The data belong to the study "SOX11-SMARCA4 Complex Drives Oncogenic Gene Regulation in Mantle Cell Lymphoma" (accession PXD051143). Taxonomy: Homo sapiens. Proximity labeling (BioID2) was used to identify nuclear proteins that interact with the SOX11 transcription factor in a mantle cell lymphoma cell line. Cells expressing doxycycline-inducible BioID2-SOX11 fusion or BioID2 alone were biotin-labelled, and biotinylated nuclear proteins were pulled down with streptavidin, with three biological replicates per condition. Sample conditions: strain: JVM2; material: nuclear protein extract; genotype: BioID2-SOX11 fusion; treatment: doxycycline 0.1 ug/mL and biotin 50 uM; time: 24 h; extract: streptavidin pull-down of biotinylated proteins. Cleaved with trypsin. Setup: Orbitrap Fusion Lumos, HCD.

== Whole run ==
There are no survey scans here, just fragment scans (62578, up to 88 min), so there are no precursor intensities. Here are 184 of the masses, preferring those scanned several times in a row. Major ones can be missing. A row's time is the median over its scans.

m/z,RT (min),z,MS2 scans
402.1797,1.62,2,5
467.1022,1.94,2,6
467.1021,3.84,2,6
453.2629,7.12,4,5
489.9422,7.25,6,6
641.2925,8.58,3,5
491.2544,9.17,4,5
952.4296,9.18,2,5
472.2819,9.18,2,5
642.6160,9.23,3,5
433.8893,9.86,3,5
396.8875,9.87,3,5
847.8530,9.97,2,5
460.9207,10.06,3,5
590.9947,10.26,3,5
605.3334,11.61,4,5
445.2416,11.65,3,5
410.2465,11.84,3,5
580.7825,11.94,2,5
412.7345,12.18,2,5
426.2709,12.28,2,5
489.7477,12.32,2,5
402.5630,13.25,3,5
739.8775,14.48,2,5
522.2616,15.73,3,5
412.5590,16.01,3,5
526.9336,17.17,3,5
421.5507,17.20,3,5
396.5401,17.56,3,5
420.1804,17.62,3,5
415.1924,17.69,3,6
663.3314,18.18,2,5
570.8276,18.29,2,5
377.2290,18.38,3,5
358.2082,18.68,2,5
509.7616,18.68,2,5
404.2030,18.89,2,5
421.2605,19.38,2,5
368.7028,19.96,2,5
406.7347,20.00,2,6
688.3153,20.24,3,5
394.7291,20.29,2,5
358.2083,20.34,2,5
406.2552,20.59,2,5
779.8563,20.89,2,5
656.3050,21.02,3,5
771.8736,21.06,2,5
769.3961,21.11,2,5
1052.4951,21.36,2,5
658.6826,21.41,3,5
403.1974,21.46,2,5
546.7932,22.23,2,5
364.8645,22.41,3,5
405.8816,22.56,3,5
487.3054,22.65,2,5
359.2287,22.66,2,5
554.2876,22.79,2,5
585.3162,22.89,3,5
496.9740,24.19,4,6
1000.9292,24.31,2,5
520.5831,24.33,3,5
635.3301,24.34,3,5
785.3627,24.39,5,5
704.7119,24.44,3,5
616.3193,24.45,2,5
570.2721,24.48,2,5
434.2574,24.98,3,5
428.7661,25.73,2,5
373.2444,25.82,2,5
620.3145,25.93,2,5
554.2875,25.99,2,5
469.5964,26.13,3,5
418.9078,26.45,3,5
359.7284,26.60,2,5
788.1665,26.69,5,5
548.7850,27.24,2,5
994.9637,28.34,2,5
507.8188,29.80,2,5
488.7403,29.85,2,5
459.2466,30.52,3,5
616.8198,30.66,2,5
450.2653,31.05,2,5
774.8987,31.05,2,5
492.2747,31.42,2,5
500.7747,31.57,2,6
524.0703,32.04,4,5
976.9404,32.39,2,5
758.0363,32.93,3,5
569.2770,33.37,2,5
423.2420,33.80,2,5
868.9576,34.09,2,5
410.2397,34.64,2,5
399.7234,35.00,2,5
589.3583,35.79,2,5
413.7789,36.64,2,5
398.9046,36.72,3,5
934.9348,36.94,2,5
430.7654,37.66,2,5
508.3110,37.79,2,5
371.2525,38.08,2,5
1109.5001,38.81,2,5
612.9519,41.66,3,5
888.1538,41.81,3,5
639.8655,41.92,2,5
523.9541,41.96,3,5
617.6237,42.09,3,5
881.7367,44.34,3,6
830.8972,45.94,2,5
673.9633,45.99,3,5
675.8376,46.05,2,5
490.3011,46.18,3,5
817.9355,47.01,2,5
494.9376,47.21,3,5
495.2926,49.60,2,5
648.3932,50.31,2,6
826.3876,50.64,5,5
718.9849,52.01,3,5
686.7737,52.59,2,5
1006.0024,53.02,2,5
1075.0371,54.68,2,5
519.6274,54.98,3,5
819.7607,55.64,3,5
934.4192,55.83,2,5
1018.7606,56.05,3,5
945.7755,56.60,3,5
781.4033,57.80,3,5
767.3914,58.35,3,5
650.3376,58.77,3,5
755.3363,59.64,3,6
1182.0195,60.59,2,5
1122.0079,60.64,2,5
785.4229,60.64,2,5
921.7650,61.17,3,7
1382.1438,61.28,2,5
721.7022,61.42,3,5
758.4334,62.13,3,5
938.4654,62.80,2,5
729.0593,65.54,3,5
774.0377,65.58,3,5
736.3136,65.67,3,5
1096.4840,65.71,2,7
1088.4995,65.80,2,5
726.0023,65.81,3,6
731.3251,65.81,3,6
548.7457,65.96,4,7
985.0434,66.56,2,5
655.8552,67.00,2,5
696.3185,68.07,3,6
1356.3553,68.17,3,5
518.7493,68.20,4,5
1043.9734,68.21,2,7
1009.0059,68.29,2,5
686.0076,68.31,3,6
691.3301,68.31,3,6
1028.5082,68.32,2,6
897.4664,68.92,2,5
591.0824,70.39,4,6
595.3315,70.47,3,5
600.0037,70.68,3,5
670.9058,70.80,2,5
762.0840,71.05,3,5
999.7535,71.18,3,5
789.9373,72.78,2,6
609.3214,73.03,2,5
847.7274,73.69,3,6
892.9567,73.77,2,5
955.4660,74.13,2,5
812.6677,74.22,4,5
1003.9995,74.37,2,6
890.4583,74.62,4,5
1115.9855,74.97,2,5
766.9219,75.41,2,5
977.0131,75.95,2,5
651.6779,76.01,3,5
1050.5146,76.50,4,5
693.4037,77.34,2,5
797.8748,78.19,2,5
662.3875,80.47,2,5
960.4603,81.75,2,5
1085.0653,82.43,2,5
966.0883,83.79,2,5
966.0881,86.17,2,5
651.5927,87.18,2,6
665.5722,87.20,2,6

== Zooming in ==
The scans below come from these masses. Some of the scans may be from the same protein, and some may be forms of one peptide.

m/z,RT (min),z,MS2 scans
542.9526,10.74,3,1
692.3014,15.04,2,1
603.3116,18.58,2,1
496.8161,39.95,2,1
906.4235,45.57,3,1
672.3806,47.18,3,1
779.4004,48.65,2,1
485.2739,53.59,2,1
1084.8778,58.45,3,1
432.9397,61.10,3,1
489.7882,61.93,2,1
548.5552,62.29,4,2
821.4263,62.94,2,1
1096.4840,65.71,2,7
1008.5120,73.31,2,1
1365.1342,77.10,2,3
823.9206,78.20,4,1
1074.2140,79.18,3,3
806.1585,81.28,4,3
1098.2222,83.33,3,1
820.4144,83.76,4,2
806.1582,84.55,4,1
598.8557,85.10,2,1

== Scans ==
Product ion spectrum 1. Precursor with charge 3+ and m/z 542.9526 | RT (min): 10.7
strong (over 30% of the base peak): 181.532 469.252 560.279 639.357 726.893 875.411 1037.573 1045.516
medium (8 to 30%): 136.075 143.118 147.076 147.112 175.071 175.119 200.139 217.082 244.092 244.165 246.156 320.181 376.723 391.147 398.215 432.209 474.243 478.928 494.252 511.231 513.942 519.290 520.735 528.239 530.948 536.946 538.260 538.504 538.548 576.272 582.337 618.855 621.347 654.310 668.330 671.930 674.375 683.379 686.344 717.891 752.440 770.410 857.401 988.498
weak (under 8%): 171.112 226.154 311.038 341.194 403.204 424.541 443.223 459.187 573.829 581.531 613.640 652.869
Possible sequences:
  SSSEAKPTSLGLAGGHK (99%)
Interpreted peaks: 143.118 is internal LG-CO; 147.076 is a2; 147.112 is y1; 171.112 is internal LG; 175.071 is b2; 200.139 is internal AK; 217.082 is internal SE; 226.154 is internal KP; 244.092 is b3-H2O; 320.181 is y7²⁺; 341.194 is y3; 376.723 is y8²⁺; 391.147 is b4; 398.215 is y4; 469.252 is y5; 513.942 is y16³⁺; 519.290 is y11²⁺; 536.946 is prec-H2O³⁺; 582.337 is y6; 618.855 is y13²⁺; 639.357 is y7; 674.375 is y14-H2O²⁺; 683.379 is y14²⁺; 717.891 is y15-H2O²⁺; 726.893 is y15²⁺; 752.440 is y8; 770.410 is y16²⁺; 857.401 is b9-H2O; 875.411 is b9; 988.498 is b10; 1037.573 is y11; 1045.516 is b11

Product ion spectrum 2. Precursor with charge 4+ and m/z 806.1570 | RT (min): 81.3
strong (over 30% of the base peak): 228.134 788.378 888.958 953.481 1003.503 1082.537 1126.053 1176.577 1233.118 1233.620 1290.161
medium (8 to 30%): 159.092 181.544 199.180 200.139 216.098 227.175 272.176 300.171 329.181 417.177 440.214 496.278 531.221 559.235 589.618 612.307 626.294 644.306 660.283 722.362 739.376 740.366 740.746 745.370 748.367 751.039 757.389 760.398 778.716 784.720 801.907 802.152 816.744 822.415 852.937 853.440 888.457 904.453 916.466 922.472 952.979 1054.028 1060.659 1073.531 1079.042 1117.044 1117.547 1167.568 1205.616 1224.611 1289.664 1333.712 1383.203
Possible sequences:
  INTQ[+0.9840]WLLTSGTTEANAWKSTLVGHDTFTK (98%)
Interpreted peaks: 159.092 is W immonium; 199.180 is internal LL-CO; 200.139 is a2; 216.098 is internal NT; 227.175 is internal LL; 228.134 is b2; 272.176 is internal WL-CO; 300.171 is internal WL; 329.181 is b3; 417.177 is internal TQ[+0.9840]W; 440.214 is b4-H2O; 496.278 is y4; 531.221 is internal NTQ[+0.9840]W; 626.294 is b5-H2O; 644.306 is b5; 739.376 is b6-H2O; 740.366 is b6-NH3; 748.367 is y6; 751.039 is y21³⁺; 757.389 is b6; 760.398 is y13²⁺; 784.720 is y22³⁺; 801.907 is prec-NH3⁴⁺; 802.152 is prec-NH3⁴⁺ 13C; 822.415 is y23³⁺; 852.937 is y15²⁺; 853.440 is b7-NH3; 888.457 is y16²⁺; 888.958 is y16²⁺ 13C; 904.453 is y8; 952.979 is y17²⁺; 953.481 is y17²⁺ 13C; 1003.503 is y18²⁺; 1054.028 is y19²⁺; 1073.531 is y20-H2O²⁺; 1082.537 is y20²⁺; 1117.044 is y21-H2O²⁺; 1117.547 is y21-NH3²⁺; 1126.053 is y21²⁺; 1167.568 is y22-H2O²⁺; 1176.577 is y22²⁺; 1205.616 is y11; 1224.611 is y23-NH3²⁺; 1233.118 is y23²⁺; 1233.620 is y23²⁺ 13C; 1289.664 is y24²⁺; 1290.161 is y24²⁺ 13C; 1333.712 is y12

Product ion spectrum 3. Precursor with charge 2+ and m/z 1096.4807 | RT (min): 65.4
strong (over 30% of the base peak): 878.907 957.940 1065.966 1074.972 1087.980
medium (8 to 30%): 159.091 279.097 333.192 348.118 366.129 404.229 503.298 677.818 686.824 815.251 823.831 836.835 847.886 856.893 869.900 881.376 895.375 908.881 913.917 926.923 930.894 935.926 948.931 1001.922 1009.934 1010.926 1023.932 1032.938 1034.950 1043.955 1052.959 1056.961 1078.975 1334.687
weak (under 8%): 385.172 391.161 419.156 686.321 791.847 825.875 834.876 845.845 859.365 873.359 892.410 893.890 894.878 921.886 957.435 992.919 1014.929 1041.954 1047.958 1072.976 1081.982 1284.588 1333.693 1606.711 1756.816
Possible sequences:
  YDSAPATDGSGTALGWTVAWK with a calcium ion in place of two protons (+37.947 Da) (unlocalised) (40%)
Interpreted peaks: 159.091 is W immonium; 279.097 is b2; 333.192 is y2; 348.118 is b3-H2O; 366.129 is b3; 404.229 is y3; 419.156 is b4-H2O; 503.298 is y4; 913.917 is y18²⁺; 948.931 is y19-NH3²⁺; 957.435 is y19²⁺; 1087.980 is prec-NH3²⁺; 1333.693 is y13; 1334.687 is y13 13C

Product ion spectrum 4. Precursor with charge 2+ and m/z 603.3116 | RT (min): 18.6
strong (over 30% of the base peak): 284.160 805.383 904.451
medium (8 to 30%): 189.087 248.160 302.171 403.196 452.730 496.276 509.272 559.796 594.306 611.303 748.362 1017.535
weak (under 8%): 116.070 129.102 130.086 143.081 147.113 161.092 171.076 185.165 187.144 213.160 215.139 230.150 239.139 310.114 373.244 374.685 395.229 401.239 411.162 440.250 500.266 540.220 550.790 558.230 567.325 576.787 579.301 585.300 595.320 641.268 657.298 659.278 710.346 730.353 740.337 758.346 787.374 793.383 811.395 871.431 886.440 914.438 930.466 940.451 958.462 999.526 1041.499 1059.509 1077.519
Compared with scan 2, this peptide measures about 2015.99 Da lighter. Recurring here: that scan's y4, y6 and y8.
Possible sequences:
  STLVGHDTFTK (99%)
Interpreted peaks: 129.102 is y1-H2O; 130.086 is y1-NH3; 147.113 is y1; 161.092 is a2; 171.076 is b2-H2O; 185.165 is internal LV-CO; 187.144 is internal TL-CO; 189.087 is b2; 213.160 is internal LV; 215.139 is internal TL; 230.150 is y2-H2O; 248.160 is y2; 284.160 is b3-H2O; 302.171 is b3; 310.114 is internal GHD; 373.244 is a4; 374.685 is y6²⁺; 395.229 is y3; 401.239 is b4; 403.196 is y7²⁺; 411.162 is internal GHDT; 440.250 is b5-H2O; 452.730 is y8²⁺; 496.276 is y4; 500.266 is y9-H2O²⁺; 509.272 is y9²⁺; 550.790 is y10-H2O²⁺; 559.796 is y10²⁺; 567.325 is a6; 594.306 is prec-H2O²⁺; 595.320 is b6; 611.303 is y5; 710.346 is b7; 730.353 is y6-H2O; 748.362 is y6; 787.374 is y7-H2O; 793.383 is b8-H2O; 805.383 is y7; 811.395 is b8; 886.440 is y8-H2O; 904.451 is y8; 930.466 is a9; 940.451 is b9-H2O; 958.462 is b9; 999.526 is y9-H2O; 1017.535 is y9; 1041.499 is b10-H2O; 1059.509 is b10

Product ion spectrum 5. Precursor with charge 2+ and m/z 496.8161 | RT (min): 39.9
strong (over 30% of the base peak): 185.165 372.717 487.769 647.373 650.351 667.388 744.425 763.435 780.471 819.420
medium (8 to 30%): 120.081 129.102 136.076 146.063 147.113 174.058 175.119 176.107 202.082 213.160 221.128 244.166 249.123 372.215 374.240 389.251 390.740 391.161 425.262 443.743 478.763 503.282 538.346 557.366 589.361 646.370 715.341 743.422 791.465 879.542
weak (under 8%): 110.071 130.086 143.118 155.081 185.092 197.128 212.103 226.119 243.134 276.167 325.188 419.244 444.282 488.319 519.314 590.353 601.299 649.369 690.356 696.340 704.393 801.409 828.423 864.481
Possible sequences:
  LVLEIIHR (99%)
Interpreted peaks: 110.071 is H immonium; 175.119 is y1; 185.165 is a2; 213.160 is b2; 390.740 is y6²⁺; 425.262 is y3; 538.346 is y4; 667.388 is y5; 780.471 is y6; 879.542 is y7
Probably mixed in: QTIFENLK/2 at m/z 496.77, with 147.113 is y1; 374.240 is y3; 503.282 is y4; 650.351 is y5; 763.435 is y6; 864.481 is y7

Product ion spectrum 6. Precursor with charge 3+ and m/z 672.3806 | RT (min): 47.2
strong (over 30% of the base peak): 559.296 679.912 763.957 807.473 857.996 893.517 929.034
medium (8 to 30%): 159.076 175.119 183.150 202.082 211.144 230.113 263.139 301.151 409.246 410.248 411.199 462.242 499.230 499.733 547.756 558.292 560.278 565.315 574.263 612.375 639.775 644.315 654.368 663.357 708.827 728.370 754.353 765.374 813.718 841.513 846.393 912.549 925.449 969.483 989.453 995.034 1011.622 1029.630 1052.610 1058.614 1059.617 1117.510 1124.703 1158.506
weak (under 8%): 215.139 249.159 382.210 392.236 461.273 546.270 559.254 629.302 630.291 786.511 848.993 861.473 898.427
Possible sequences:
  SAAATSPAPHLVAGPLLGTVGK (99%)
Interpreted peaks: 159.076 is b2; 230.113 is b3; 301.151 is b4; 461.273 is y5; 679.912 is y14²⁺; 763.957 is y16²⁺; 807.473 is y17²⁺; 841.513 is y9; 848.993 is y18-H2O²⁺; 857.996 is y18²⁺; 893.517 is y19²⁺; 912.549 is y10; 929.034 is y20²⁺; 1011.622 is y11; 1124.703 is y12

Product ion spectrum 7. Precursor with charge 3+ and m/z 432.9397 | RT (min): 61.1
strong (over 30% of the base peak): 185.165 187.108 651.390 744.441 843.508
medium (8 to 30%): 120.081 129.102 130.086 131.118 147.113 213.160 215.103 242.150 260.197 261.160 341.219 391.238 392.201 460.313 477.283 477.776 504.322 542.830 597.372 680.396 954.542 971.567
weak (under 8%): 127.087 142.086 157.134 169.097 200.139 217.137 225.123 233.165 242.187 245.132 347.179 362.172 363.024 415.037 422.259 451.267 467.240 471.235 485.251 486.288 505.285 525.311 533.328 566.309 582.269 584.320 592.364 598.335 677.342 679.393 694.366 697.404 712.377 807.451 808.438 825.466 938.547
Possible sequences:
  IVLQVFHSLLK (99%)
Interpreted peaks: 120.081 is F immonium; 129.102 is y1-H2O; 130.086 is y1-NH3; 147.113 is y1; 185.165 is a2; 213.160 is b2; 242.150 is internal LQ; 242.187 is y2-H2O; 260.197 is y2; 341.219 is internal VLQ; 422.259 is y7²⁺; 451.267 is internal HSLL; 460.313 is y4; 471.235 is internal VFHS; 477.283 is y8-H2O²⁺; 477.776 is y8-NH3²⁺; 485.251 is internal FHSL; 486.288 is y8²⁺; 542.830 is y9²⁺; 592.364 is y10²⁺; 597.372 is y5; 744.441 is y6; 843.508 is y7; 954.542 is y8-NH3; 971.567 is y8
Probably mixed in: DVFLMLK/2 at m/z 433.25, with 215.103 is b2; 362.172 is b3; 391.238 is y3; 504.322 is y4; 651.390 is y5

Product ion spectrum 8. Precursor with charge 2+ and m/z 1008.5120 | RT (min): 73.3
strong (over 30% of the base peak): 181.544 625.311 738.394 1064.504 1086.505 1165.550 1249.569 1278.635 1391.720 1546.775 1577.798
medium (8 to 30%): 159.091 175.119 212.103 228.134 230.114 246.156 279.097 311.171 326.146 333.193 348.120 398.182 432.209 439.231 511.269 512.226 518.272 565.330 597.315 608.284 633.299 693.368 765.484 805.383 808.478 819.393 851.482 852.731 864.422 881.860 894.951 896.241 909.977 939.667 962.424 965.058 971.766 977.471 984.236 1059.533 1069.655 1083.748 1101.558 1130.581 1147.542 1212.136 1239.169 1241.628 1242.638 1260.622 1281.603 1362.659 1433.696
Possible sequences:
  INT[-18.0106]QWLLTSGTTEANAWK (90%)
Interpreted peaks: 159.091 is W immonium; 212.103 is internal T[-18.0106]Q; 228.134 is b2; 311.171 is b3; 326.146 is internal NT[-18.0106]Q; 333.193 is y2; 398.182 is internal T[-18.0106]QW; 439.231 is b4; 511.269 is internal T[-18.0106]QWL; 512.226 is internal NT[-18.0106]QW; 518.272 is y4; 597.315 is a5; 608.284 is b5-NH3; 625.311 is b5; 738.394 is b6; 851.482 is b7; 894.951 is y16²⁺; 977.471 is y9; 1064.504 is y10; 1147.542 is y11-H2O; 1165.550 is y11; 1260.622 is y12-H2O; 1278.635 is y12; 1391.720 is y13; 1577.798 is y14

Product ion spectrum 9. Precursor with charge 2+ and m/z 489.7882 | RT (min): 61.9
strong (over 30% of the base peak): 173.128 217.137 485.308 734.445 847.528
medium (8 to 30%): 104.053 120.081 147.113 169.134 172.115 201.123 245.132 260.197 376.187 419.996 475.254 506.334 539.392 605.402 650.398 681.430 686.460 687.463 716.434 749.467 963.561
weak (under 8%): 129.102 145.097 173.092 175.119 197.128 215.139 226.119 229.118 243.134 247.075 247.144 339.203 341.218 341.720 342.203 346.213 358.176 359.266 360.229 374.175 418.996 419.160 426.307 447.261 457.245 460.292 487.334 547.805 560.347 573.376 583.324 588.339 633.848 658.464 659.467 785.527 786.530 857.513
Possible sequences:
  MLEVFVLK (99%)
Interpreted peaks: 104.053 is M immonium; 120.081 is F immonium; 129.102 is y1-H2O; 147.113 is y1; 201.123 is internal EV-CO; 215.139 is internal LE-CO; 217.137 is a2; 229.118 is internal EV; 243.134 is internal LE; 245.132 is b2; 247.144 is internal VF; 260.197 is y2; 342.203 is internal LEV; 346.213 is internal VFV; 358.176 is internal EVF-H2O; 359.266 is y3; 360.229 is internal FVL; 374.175 is b3; 376.187 is internal EVF; 475.254 is internal EVFV; 506.334 is y4; 605.402 is y5; 716.434 is y6-H2O; 734.445 is y6; 847.528 is y7
Probably mixed in: KAIIIFVPVPQLK/3 at m/z 489.32, with 426.307 is b4; 485.308 is y4; 539.392 is b5; 681.430 is y6; 686.460 is b6; 785.527 is b7

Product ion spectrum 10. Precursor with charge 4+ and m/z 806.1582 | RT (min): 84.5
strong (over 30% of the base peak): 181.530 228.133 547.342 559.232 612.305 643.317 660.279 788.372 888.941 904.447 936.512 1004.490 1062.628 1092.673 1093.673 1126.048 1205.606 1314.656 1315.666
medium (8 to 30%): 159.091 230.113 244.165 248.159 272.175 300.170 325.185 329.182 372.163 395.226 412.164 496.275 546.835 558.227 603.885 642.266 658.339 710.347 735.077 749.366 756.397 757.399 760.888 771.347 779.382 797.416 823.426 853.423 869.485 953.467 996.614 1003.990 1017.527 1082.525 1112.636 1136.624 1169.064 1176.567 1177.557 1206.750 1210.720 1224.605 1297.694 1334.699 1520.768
Possible sequences: not identified

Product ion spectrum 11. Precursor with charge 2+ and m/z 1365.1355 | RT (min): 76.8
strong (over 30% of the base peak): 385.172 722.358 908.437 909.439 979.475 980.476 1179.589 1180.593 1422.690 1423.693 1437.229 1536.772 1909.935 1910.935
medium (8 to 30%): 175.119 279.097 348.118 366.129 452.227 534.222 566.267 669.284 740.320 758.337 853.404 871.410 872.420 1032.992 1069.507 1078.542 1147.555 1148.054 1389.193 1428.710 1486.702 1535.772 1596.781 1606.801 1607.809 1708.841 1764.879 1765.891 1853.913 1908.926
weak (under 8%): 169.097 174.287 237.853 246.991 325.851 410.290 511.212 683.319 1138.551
Possible sequences:
  YDSAPATDGSGTALGWTVAWK[+27.9949]NNYR (90%)
Interpreted peaks: 175.119 is y1; 279.097 is b2; 348.118 is b3-H2O; 366.129 is b3; 385.172 is internal PATD; 452.227 is y3; 534.222 is b5; 566.267 is y4; 722.358 is y5; 908.437 is y6; 909.439 is y6 13C; 979.475 is y7; 1078.542 is y8; 1179.589 is y9; 1422.690 is y11; 1423.693 is y11 13C; 1535.772 is y12; 1606.801 is y13; 1764.879 is y15; 1765.891 is y15 13C; 1908.926 is y17

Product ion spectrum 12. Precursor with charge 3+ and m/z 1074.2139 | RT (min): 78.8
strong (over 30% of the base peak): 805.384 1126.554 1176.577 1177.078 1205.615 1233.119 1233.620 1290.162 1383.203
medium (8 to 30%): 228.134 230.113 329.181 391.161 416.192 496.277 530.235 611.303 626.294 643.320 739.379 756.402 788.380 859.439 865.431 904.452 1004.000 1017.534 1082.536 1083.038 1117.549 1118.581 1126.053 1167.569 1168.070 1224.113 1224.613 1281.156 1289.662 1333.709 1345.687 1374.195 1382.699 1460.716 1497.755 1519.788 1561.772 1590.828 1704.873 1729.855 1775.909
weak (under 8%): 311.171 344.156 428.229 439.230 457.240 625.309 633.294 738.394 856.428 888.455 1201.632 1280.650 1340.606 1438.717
Relative to scan 2, the neutral mass is about 0.98 Da lighter. Recurring here: that scan's y11, y12, y16²⁺, y20²⁺, y21²⁺, y22²⁺, y23²⁺ and y24²⁺. Shifted by that mass: scan 2's b5 to 643.320, b6 to 756.402.
Possible sequences:
  INTQWLLTSGTTEANAWKSTLVGHDTFTK (99%)
Interpreted peaks: 228.134 is b2; 230.113 is internal TQ; 311.171 is b3-H2O; 329.181 is b3; 344.156 is internal NTQ; 416.192 is internal TQW; 428.229 is internal QWL; 439.230 is b4-H2O; 457.240 is b4; 496.277 is y4; 530.235 is internal NTQW; 611.303 is y5; 625.309 is b5-H2O; 626.294 is b5-NH3; 643.320 is b5; 738.394 is b6-H2O; 739.379 is b6-NH3; 756.402 is b6; 805.384 is y7; 888.455 is y16²⁺; 904.452 is y8; 1017.534 is y9; 1082.536 is y20²⁺; 1083.038 is y20²⁺ 13C; 1117.549 is y21-NH3²⁺; 1118.581 is y10; 1126.053 is y21²⁺; 1126.554 is y21²⁺ 13C; 1167.569 is y22-H2O²⁺; 1168.070 is y22-NH3²⁺; 1176.577 is y22²⁺; 1177.078 is y22²⁺ 13C; 1205.615 is y11; 1224.113 is y23-H2O²⁺; 1224.613 is y23-NH3²⁺; 1233.119 is y23²⁺; 1233.620 is y23²⁺ 13C; 1280.650 is y24-H2O²⁺; 1281.156 is y24-NH3²⁺; 1289.662 is y24²⁺; 1290.162 is y24²⁺ 13C; 1333.709 is y12; 1374.195 is y25-NH3²⁺; 1382.699 is y25²⁺; 1519.788 is y13; 1590.828 is y14; 1704.873 is y15; 1775.909 is y16

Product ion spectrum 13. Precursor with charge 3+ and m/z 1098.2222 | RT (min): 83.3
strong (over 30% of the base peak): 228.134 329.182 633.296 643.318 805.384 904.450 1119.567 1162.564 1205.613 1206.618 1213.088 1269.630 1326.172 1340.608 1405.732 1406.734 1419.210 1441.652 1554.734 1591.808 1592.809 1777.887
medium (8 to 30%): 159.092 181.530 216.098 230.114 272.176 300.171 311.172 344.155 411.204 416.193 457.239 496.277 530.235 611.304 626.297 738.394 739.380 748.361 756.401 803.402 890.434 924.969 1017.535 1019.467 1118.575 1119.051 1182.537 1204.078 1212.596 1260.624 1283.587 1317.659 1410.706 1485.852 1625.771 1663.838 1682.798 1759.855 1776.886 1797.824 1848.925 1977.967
Against scan 12, this peptide measures about 72.02 Da heavier. Recurring here: scan 12's b6, y4, y5, y7, y8, y9, y10 and y11. Shifted by that mass, divided by the ion's charge: scan 12's y12 to 1405.732, y13 to 1591.808, y15 to 1776.886, y22²⁺ to 1212.596.
Possible sequences:
  INTQWLLTSGTTEANAWK[+72.0211]STLVGHDTFTK (75%)
Interpreted peaks: 159.092 is W immonium; 228.134 is b2; 311.172 is b3-H2O; 329.182 is b3; 344.155 is internal NTQ; 416.193 is internal TQW; 457.239 is b4; 496.277 is y4; 530.235 is internal NTQW; 611.304 is y5; 626.297 is b5-NH3; 643.318 is b5; 738.394 is b6-H2O; 739.380 is b6-NH3; 748.361 is y6; 756.401 is b6; 805.384 is y7; 904.450 is y8; 1017.535 is y9; 1118.575 is y10; 1204.078 is y22-NH3²⁺; 1205.613 is y11; 1206.618 is y11 13C; 1212.596 is y22²⁺; 1260.624 is y23-NH3²⁺; 1405.732 is y12; 1406.734 is y12 13C; 1591.808 is y13; 1592.809 is y13 13C; 1759.855 is y15-NH3; 1776.886 is y15

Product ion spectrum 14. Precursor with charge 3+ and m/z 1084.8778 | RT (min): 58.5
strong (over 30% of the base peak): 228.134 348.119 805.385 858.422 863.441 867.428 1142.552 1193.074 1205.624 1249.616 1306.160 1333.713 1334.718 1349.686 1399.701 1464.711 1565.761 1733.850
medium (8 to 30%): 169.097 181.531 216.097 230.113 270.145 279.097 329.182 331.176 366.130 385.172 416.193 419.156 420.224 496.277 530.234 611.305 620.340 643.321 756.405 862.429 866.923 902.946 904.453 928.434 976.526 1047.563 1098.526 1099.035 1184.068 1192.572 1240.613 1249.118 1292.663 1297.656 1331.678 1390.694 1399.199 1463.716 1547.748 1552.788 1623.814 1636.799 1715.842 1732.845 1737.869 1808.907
Possible sequences:
  INTQWLLTSGTTEANAW[+31.9898]KSTLVGHDTFTK (30%)
Interpreted peaks: 228.134 is b2; 329.182 is b3; 416.193 is internal TQW; 496.277 is y4; 530.234 is internal NTQW; 611.305 is y5; 643.321 is b5; 756.405 is b6; 805.385 is y7; 904.453 is y8; 1098.526 is y20²⁺; 1099.035 is y20²⁺ 13C; 1184.068 is y22-NH3²⁺; 1192.572 is y22²⁺; 1193.074 is y22²⁺ 13C; 1205.624 is y11; 1240.613 is y23-NH3²⁺; 1249.118 is y23²⁺; 1333.713 is y12; 1334.718 is y12 13C

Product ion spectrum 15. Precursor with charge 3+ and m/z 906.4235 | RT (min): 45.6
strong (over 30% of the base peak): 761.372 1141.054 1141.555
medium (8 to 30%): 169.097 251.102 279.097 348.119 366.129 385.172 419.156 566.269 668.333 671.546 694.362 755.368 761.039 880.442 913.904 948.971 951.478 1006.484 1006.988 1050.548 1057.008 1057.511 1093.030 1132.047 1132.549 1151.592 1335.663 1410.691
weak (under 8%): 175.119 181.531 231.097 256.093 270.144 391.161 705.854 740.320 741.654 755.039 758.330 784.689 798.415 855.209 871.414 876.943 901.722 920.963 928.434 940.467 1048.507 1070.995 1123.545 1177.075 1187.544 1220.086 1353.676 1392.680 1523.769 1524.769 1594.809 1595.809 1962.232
Against scan 11, this peptide measures about 12.01 Da lighter. The peaks in common include scan 11's b2, b3, y1 and y4. Shifted by that mass: that scan's y11 to 1410.691, y12 to 1523.769, y13 to 1594.809.
Possible sequences:
  YDSAPATDGSGTALGW[+15.9949]TVAWKNNYR (90%)
Interpreted peaks: 169.097 is internal AP; 175.119 is y1; 251.102 is a2; 270.144 is internal PAT; 279.097 is b2; 348.119 is b3-H2O; 366.129 is b3; 385.172 is internal PATD; 419.156 is b4-H2O; 566.269 is y4; 668.333 is y10-H2O²⁺; 694.362 is y5; 705.854 is y11²⁺; 876.943 is y15²⁺; 880.442 is y6; 948.971 is y17²⁺; 951.478 is y7; 1006.484 is y18²⁺; 1006.988 is y18²⁺ 13C; 1050.548 is y8; 1057.008 is y19²⁺; 1057.511 is y19²⁺ 13C; 1132.047 is y21-H2O²⁺; 1132.549 is y21-NH3²⁺; 1141.054 is y21²⁺; 1151.592 is y9; 1220.086 is y23²⁺; 1335.663 is y10-H2O; 1353.676 is y10; 1392.680 is y11-H2O; 1410.691 is y11; 1523.769 is y12; 1524.769 is y12 13C; 1594.809 is y13; 1595.809 is y13 13C

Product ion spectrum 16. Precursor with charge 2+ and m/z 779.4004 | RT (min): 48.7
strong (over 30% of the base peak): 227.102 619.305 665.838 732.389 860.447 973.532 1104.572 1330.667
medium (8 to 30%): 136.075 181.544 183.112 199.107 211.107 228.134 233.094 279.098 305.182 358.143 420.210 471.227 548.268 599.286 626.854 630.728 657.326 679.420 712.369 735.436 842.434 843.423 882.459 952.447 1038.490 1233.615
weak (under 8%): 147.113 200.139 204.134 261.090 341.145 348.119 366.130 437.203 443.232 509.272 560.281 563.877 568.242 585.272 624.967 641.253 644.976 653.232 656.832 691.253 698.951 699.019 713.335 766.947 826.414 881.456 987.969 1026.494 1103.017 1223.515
Possible sequences:
  LNPEMLQIAQDTGK (99%)
Interpreted peaks: 147.113 is y1; 199.107 is internal PE-CO; 200.139 is a2; 204.134 is y2; 211.107 is b2-NH3; 227.102 is internal PE; 228.134 is b2; 233.094 is internal EM-CO; 261.090 is internal EM; 305.182 is y3; 341.145 is internal NPE; 358.143 is internal PEM; 420.210 is y4; 437.203 is b4-NH3; 471.227 is internal PEML; 548.268 is y5; 568.242 is b5-NH3; 585.272 is b5; 599.286 is internal PEMLQ; 619.305 is y6; 656.832 is y12-H2O²⁺; 657.326 is y12-NH3²⁺; 665.838 is y12²⁺; 712.369 is internal PEMLQI; 732.389 is y7; 826.414 is b7; 842.434 is y8-H2O; 843.423 is y8-NH3; 860.447 is y8; 973.532 is y9; 1104.572 is y10; 1233.615 is y11; 1330.667 is y12

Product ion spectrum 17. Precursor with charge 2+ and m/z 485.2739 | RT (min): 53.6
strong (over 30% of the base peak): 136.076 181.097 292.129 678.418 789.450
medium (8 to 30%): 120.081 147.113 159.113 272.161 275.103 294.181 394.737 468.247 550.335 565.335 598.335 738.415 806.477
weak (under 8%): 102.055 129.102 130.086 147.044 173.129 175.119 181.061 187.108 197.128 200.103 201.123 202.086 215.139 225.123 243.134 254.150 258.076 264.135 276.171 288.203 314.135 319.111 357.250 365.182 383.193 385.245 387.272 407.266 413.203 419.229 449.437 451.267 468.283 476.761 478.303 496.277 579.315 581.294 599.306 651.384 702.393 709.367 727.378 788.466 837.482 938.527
Possible sequences:
  YQLSAIFK (99%)
Interpreted peaks: 120.081 is F immonium; 129.102 is y1-H2O; 130.086 is y1-NH3; 136.076 is Y immonium; 147.113 is y1; 173.129 is internal LS-CO; 201.123 is internal LS; 254.150 is internal LSA-H2O; 264.135 is a2; 272.161 is internal LSA; 275.103 is b2-NH3; 276.171 is y2-H2O; 292.129 is b2; 294.181 is y2; 385.245 is internal LSAI; 394.737 is y7-H2O²⁺; 407.266 is y3; 419.229 is internal SAIF; 476.761 is prec-NH3²⁺; 478.303 is y4; 565.335 is y5; 678.418 is y6; 788.466 is y7-H2O; 789.450 is y7-NH3; 806.477 is y7

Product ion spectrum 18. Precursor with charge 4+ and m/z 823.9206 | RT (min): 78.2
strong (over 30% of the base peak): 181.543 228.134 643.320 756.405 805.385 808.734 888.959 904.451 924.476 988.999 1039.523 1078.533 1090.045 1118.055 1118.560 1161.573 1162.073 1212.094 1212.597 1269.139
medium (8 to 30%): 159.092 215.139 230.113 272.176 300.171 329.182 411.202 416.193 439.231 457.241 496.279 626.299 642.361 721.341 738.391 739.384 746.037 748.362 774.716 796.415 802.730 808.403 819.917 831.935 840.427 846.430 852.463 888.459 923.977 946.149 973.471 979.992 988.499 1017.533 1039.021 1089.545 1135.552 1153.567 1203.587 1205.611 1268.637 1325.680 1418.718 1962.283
Compared with scan 12, this peptide measures about 72.03 Da heavier. The peaks in common include that scan's b4, b5, b6, y4, y7, y8, y9 and y11. Shifted by that mass, divided by the ion's charge: that scan's y16²⁺ to 924.476, y20²⁺ to 1118.560, y21²⁺ to 1162.073, y22²⁺ to 1212.597, y23²⁺ to 1269.139.
Possible sequences:
  INTQWLLTSGTTEANAWK[+72.0211]STLVGHDTFTK (70%)
Interpreted peaks: 159.092 is W immonium; 215.139 is internal LT; 228.134 is b2; 230.113 is internal TQ; 272.176 is internal WL-CO; 300.171 is internal WL; 329.182 is b3; 416.193 is internal TQW; 439.231 is b4-H2O; 457.241 is b4; 496.279 is y4; 626.299 is b5-NH3; 643.320 is b5; 738.391 is b6-H2O; 739.384 is b6-NH3; 746.037 is y20³⁺; 748.362 is y6; 756.405 is b6; 796.415 is y13²⁺; 805.385 is y7; 808.734 is y22³⁺; 831.935 is y14²⁺; 846.430 is y23³⁺; 852.463 is b7-NH3; 888.959 is y15²⁺; 904.451 is y8; 924.476 is y16²⁺; 946.149 is y25³⁺; 979.992 is y17-H2O²⁺; 988.999 is y17²⁺; 1017.533 is y9; 1039.523 is y18²⁺; 1090.045 is y19²⁺; 1118.560 is y20²⁺; 1153.567 is y21-NH3²⁺; 1162.073 is y21²⁺; 1203.587 is y22-H2O²⁺; 1205.611 is y11; 1212.597 is y22²⁺; 1269.139 is y23²⁺; 1325.680 is y24²⁺; 1418.718 is y25²⁺

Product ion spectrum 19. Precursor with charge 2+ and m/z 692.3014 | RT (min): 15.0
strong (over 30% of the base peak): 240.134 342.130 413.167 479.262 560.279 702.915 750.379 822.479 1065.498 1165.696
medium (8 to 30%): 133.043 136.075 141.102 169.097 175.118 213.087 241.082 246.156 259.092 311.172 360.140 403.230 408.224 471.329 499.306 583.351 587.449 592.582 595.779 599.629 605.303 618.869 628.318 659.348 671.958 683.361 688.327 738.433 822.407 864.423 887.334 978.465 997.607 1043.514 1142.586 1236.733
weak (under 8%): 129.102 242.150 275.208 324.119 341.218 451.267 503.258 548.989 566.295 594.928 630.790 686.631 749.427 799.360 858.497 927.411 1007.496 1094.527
Possible sequences:
  SAC[+57.0215]SNNPSYIDR (90%)
Interpreted peaks: 133.043 is C(cam) immonium; 136.075 is Y immonium; 175.118 is y1; 403.230 is y3; 566.295 is y4; 750.379 is y6; 864.423 is y7; 978.465 is y8; 1065.498 is y9

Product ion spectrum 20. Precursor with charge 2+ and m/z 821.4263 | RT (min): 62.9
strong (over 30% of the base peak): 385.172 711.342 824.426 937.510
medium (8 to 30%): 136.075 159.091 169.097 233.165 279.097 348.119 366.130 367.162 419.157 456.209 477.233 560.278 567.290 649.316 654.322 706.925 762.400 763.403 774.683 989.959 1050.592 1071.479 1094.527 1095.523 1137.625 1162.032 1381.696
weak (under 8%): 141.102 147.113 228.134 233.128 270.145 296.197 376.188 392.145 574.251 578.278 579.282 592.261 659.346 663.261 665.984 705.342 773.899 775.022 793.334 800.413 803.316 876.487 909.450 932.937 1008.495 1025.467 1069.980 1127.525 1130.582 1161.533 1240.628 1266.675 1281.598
Possible sequences:
  LFDESILIGSGYTAR (99%)
Interpreted peaks: 136.075 is Y immonium; 233.165 is a2; 376.188 is b3; 392.145 is internal FDE; 567.290 is y5; 574.251 is b5-H2O; 592.261 is b5; 654.322 is y6; 705.342 is b6; 711.342 is y7; 800.413 is b7-H2O; 824.426 is y8; 937.510 is y9; 1050.592 is y10; 1137.625 is y11; 1266.675 is y12; 1381.696 is y13
Probably mixed in: SNNTSKPSHSVDAHTAEVNC[+57.0215]LSFNPYSEFILATGSADK/5 at m/z 819.99, with 147.113 is y1; 477.233 is y5; 578.278 is y6; 649.316 is y7; 762.400 is y8

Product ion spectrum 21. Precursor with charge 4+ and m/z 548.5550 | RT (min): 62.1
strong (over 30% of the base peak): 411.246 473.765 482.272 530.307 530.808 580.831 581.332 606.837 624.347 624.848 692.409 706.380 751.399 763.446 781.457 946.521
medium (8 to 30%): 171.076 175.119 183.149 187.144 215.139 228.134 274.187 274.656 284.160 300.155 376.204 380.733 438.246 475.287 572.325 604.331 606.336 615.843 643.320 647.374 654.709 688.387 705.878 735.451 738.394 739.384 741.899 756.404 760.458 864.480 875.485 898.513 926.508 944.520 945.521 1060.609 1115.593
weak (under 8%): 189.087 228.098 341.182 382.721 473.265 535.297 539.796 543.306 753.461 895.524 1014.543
Possible sequences:
  ETLRPLAYSTLADLVHHVR (99%)
Interpreted peaks: 171.076 is internal ST-H2O; 175.119 is y1; 187.144 is internal TL-CO; 189.087 is internal ST; 215.139 is internal TL; 274.187 is y2; 274.656 is y4²⁺; 300.155 is internal LAD; 380.733 is y6²⁺; 382.721 is b7-NH3²⁺; 411.246 is y3; 438.246 is y7²⁺; 473.265 is internal VHHV; 473.765 is y8²⁺; 482.272 is b4-H2O; 530.307 is y9²⁺; 530.808 is y9²⁺ 13C; 580.831 is y10²⁺; 581.332 is y10²⁺ 13C; 624.347 is y11²⁺; 647.374 is y5; 692.409 is b6-H2O; 705.878 is y12²⁺; 753.461 is a7; 760.458 is y6; 763.446 is b7-H2O; 781.457 is b7; 875.485 is y7; 926.508 is b8-H2O; 944.520 is b8; 945.521 is b8 13C; 946.521 is y8

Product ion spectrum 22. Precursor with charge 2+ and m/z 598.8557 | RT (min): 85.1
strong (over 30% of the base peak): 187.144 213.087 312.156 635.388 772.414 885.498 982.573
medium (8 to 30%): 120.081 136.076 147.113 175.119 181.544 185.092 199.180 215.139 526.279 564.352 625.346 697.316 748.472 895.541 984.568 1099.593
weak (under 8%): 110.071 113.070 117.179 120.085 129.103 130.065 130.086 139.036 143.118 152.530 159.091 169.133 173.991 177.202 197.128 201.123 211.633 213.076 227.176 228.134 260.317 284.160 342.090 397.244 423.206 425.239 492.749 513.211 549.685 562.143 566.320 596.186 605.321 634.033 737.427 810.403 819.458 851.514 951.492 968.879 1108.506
Possible sequences:
  TLSFLAYIIR (99%)
Interpreted peaks: 120.081 is F immonium; 136.076 is Y immonium; 175.119 is y1; 187.144 is a2; 197.128 is b2-H2O; 215.139 is b2; 284.160 is b3-H2O; 564.352 is y4; 635.388 is y5; 748.472 is y6; 895.541 is y7; 982.573 is y8

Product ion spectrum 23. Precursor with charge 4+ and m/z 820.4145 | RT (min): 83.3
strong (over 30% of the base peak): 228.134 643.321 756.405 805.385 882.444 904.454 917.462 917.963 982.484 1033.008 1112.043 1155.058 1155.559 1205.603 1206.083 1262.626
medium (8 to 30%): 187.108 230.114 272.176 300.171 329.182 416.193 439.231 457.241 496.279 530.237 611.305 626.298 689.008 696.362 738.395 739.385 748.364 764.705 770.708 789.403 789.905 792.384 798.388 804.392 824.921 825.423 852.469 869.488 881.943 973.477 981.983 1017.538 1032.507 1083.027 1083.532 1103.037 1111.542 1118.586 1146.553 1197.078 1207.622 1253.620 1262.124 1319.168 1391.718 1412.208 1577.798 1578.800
Compared with scan 12, the neutral mass is about 58.01 Da heavier. Shared peaks include that scan's b5, b6, y4, y5, y7, y8, y9 and y10. Moved by the same mass, divided by the ion's charge: scan 12's y12 to 1391.718, y13 to 1577.798, y16²⁺ to 917.462, y20²⁺ to 1111.542, y21²⁺ to 1155.058.
Possible sequences:
  INTQWLLTSGTTEANAWK[+58.0055]STLVGHDTFTK (75%)
Interpreted peaks: 228.134 is b2; 230.114 is internal TQ; 272.176 is internal WL-CO; 300.171 is internal WL; 329.182 is b3; 416.193 is internal TQW; 439.231 is b4-H2O; 457.241 is b4; 496.279 is y4; 530.237 is internal NTQW; 611.305 is y5; 626.298 is b5-NH3; 643.321 is b5; 696.362 is y12²⁺; 738.395 is b6-H2O; 739.385 is b6-NH3; 748.364 is y6; 756.405 is b6; 789.403 is y13²⁺; 789.905 is y13²⁺ 13C; 805.385 is y7; 824.921 is y14²⁺; 825.423 is y14²⁺ 13C; 852.469 is b7-NH3; 869.488 is b7; 881.943 is y15²⁺; 882.444 is y15²⁺ 13C; 904.454 is y8; 917.462 is y16²⁺; 917.963 is y16²⁺ 13C; 973.477 is y17-NH3²⁺; 981.983 is y17²⁺; 982.484 is y17²⁺ 13C; 1017.538 is y9; 1032.507 is y18²⁺; 1033.008 is y18²⁺ 13C; 1083.027 is y19²⁺; 1083.532 is y19²⁺ 13C; 1103.037 is y20-NH3²⁺; 1111.542 is y20²⁺; 1112.043 is y20²⁺ 13C; 1118.586 is y10; 1146.553 is y21-NH3²⁺; 1155.058 is y21²⁺; 1155.559 is y21²⁺ 13C; 1197.078 is y22-NH3²⁺; 1253.620 is y23-NH3²⁺; 1262.124 is y23²⁺; 1391.718 is y12; 1577.798 is y13; 1578.800 is y13 13C

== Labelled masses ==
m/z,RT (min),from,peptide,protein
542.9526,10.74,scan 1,SSSEAKPTSLGLAGGHK,CIC
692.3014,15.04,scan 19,SAC[+57.0215]SNNPSYIDR,TRRAP
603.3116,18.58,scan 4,STLVGHDTFTK,"Streptavidin (P22629) of Streptomyces avidinii, a contaminant"
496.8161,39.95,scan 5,LVLEIIHR,TRRAP
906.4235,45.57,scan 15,YDSAPATDGSGTALGW[+15.9949]TVAWKNNYR,"Streptavidin (P22629) of Streptomyces avidinii, a contaminant"
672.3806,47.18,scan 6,SAAATSPAPHLVAGPLLGTVGK,CIC
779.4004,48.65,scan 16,LNPEMLQIAQDTGK,TRRAP
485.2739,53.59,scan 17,YQLSAIFK,TRRAP
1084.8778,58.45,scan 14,INTQWLLTSGTTEANAW[+31.9898]KSTLVGHDTFTK (only a guess),"Streptavidin (P22629) of Streptomyces avidinii, a contaminant, if the peptide is right"
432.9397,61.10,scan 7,IVLQVFHSLLK,TRRAP
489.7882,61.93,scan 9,MLEVFVLK,TRRAP
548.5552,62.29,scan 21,ETLRPLAYSTLADLVHHVR,TRRAP
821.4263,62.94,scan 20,LFDESILIGSGYTAR,TRRAP
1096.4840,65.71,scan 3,"YDSAPATDGSGTALGWTVAWK and a calcium ion in place of two protons (+37.947 Da), position not fixed by the fragments (only a guess)","Streptavidin (P22629) of Streptomyces avidinii, a contaminant, if the peptide is right"
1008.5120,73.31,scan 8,INT[-18.0106]QWLLTSGTTEANAWK,"Streptavidin (P22629) of Streptomyces avidinii, a contaminant"
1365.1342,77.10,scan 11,YDSAPATDGSGTALGWTVAWK[+27.9949]NNYR,"Streptavidin (P22629) of Streptomyces avidinii, a contaminant"
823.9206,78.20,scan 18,INTQWLLTSGTTEANAWK[+72.0211]STLVGHDTFTK (uncertain),"Streptavidin (P22629) of Streptomyces avidinii, a contaminant, if the peptide is right"
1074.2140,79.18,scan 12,INTQWLLTSGTTEANAWKSTLVGHDTFTK,"Streptavidin (P22629) of Streptomyces avidinii, a contaminant"
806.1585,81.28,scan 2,INTQ[+0.9840]WLLTSGTTEANAWKSTLVGHDTFTK,"Streptavidin (P22629) of Streptomyces avidinii, a contaminant"
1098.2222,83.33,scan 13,INTQWLLTSGTTEANAWK[+72.0211]STLVGHDTFTK (uncertain),"Streptavidin (P22629) of Streptomyces avidinii, a contaminant, if the peptide is right"
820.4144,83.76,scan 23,INTQWLLTSGTTEANAWK[+58.0055]STLVGHDTFTK (uncertain),"Streptavidin (P22629) of Streptomyces avidinii, a contaminant, if the peptide is right"
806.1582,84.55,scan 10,unknown,-
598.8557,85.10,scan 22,TLSFLAYIIR,TRRAP

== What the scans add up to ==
- Scans 1 and 6: 2 peptides of Protein capicua homolog (CIC, Q96RK0). These scans cover residues 1186-1202 and 1643-1664 of its 2517 residues.
- Scans 2, 4, 8, 11, 12 and 15: 4 peptides of Streptavidin (P22629, Streptomyces avidinii), a common contaminant. These scans cover residues 84-108 and 128-156 of its 183 residues. Scans 3, 13, 14, 18 and 23 may belong here too.
- Scans 5, 7, 9, 16, 17, 19, 20, 21 and 22: 9 peptides of Transformation/transcription domain-associated protein (TRRAP, Q9Y4A5). These scans cover residues 92-99, 287-296, 354-387, 448-455, 462-469, 1900-1910, 2277-2288 and 3691-3704 of its 3859 residues.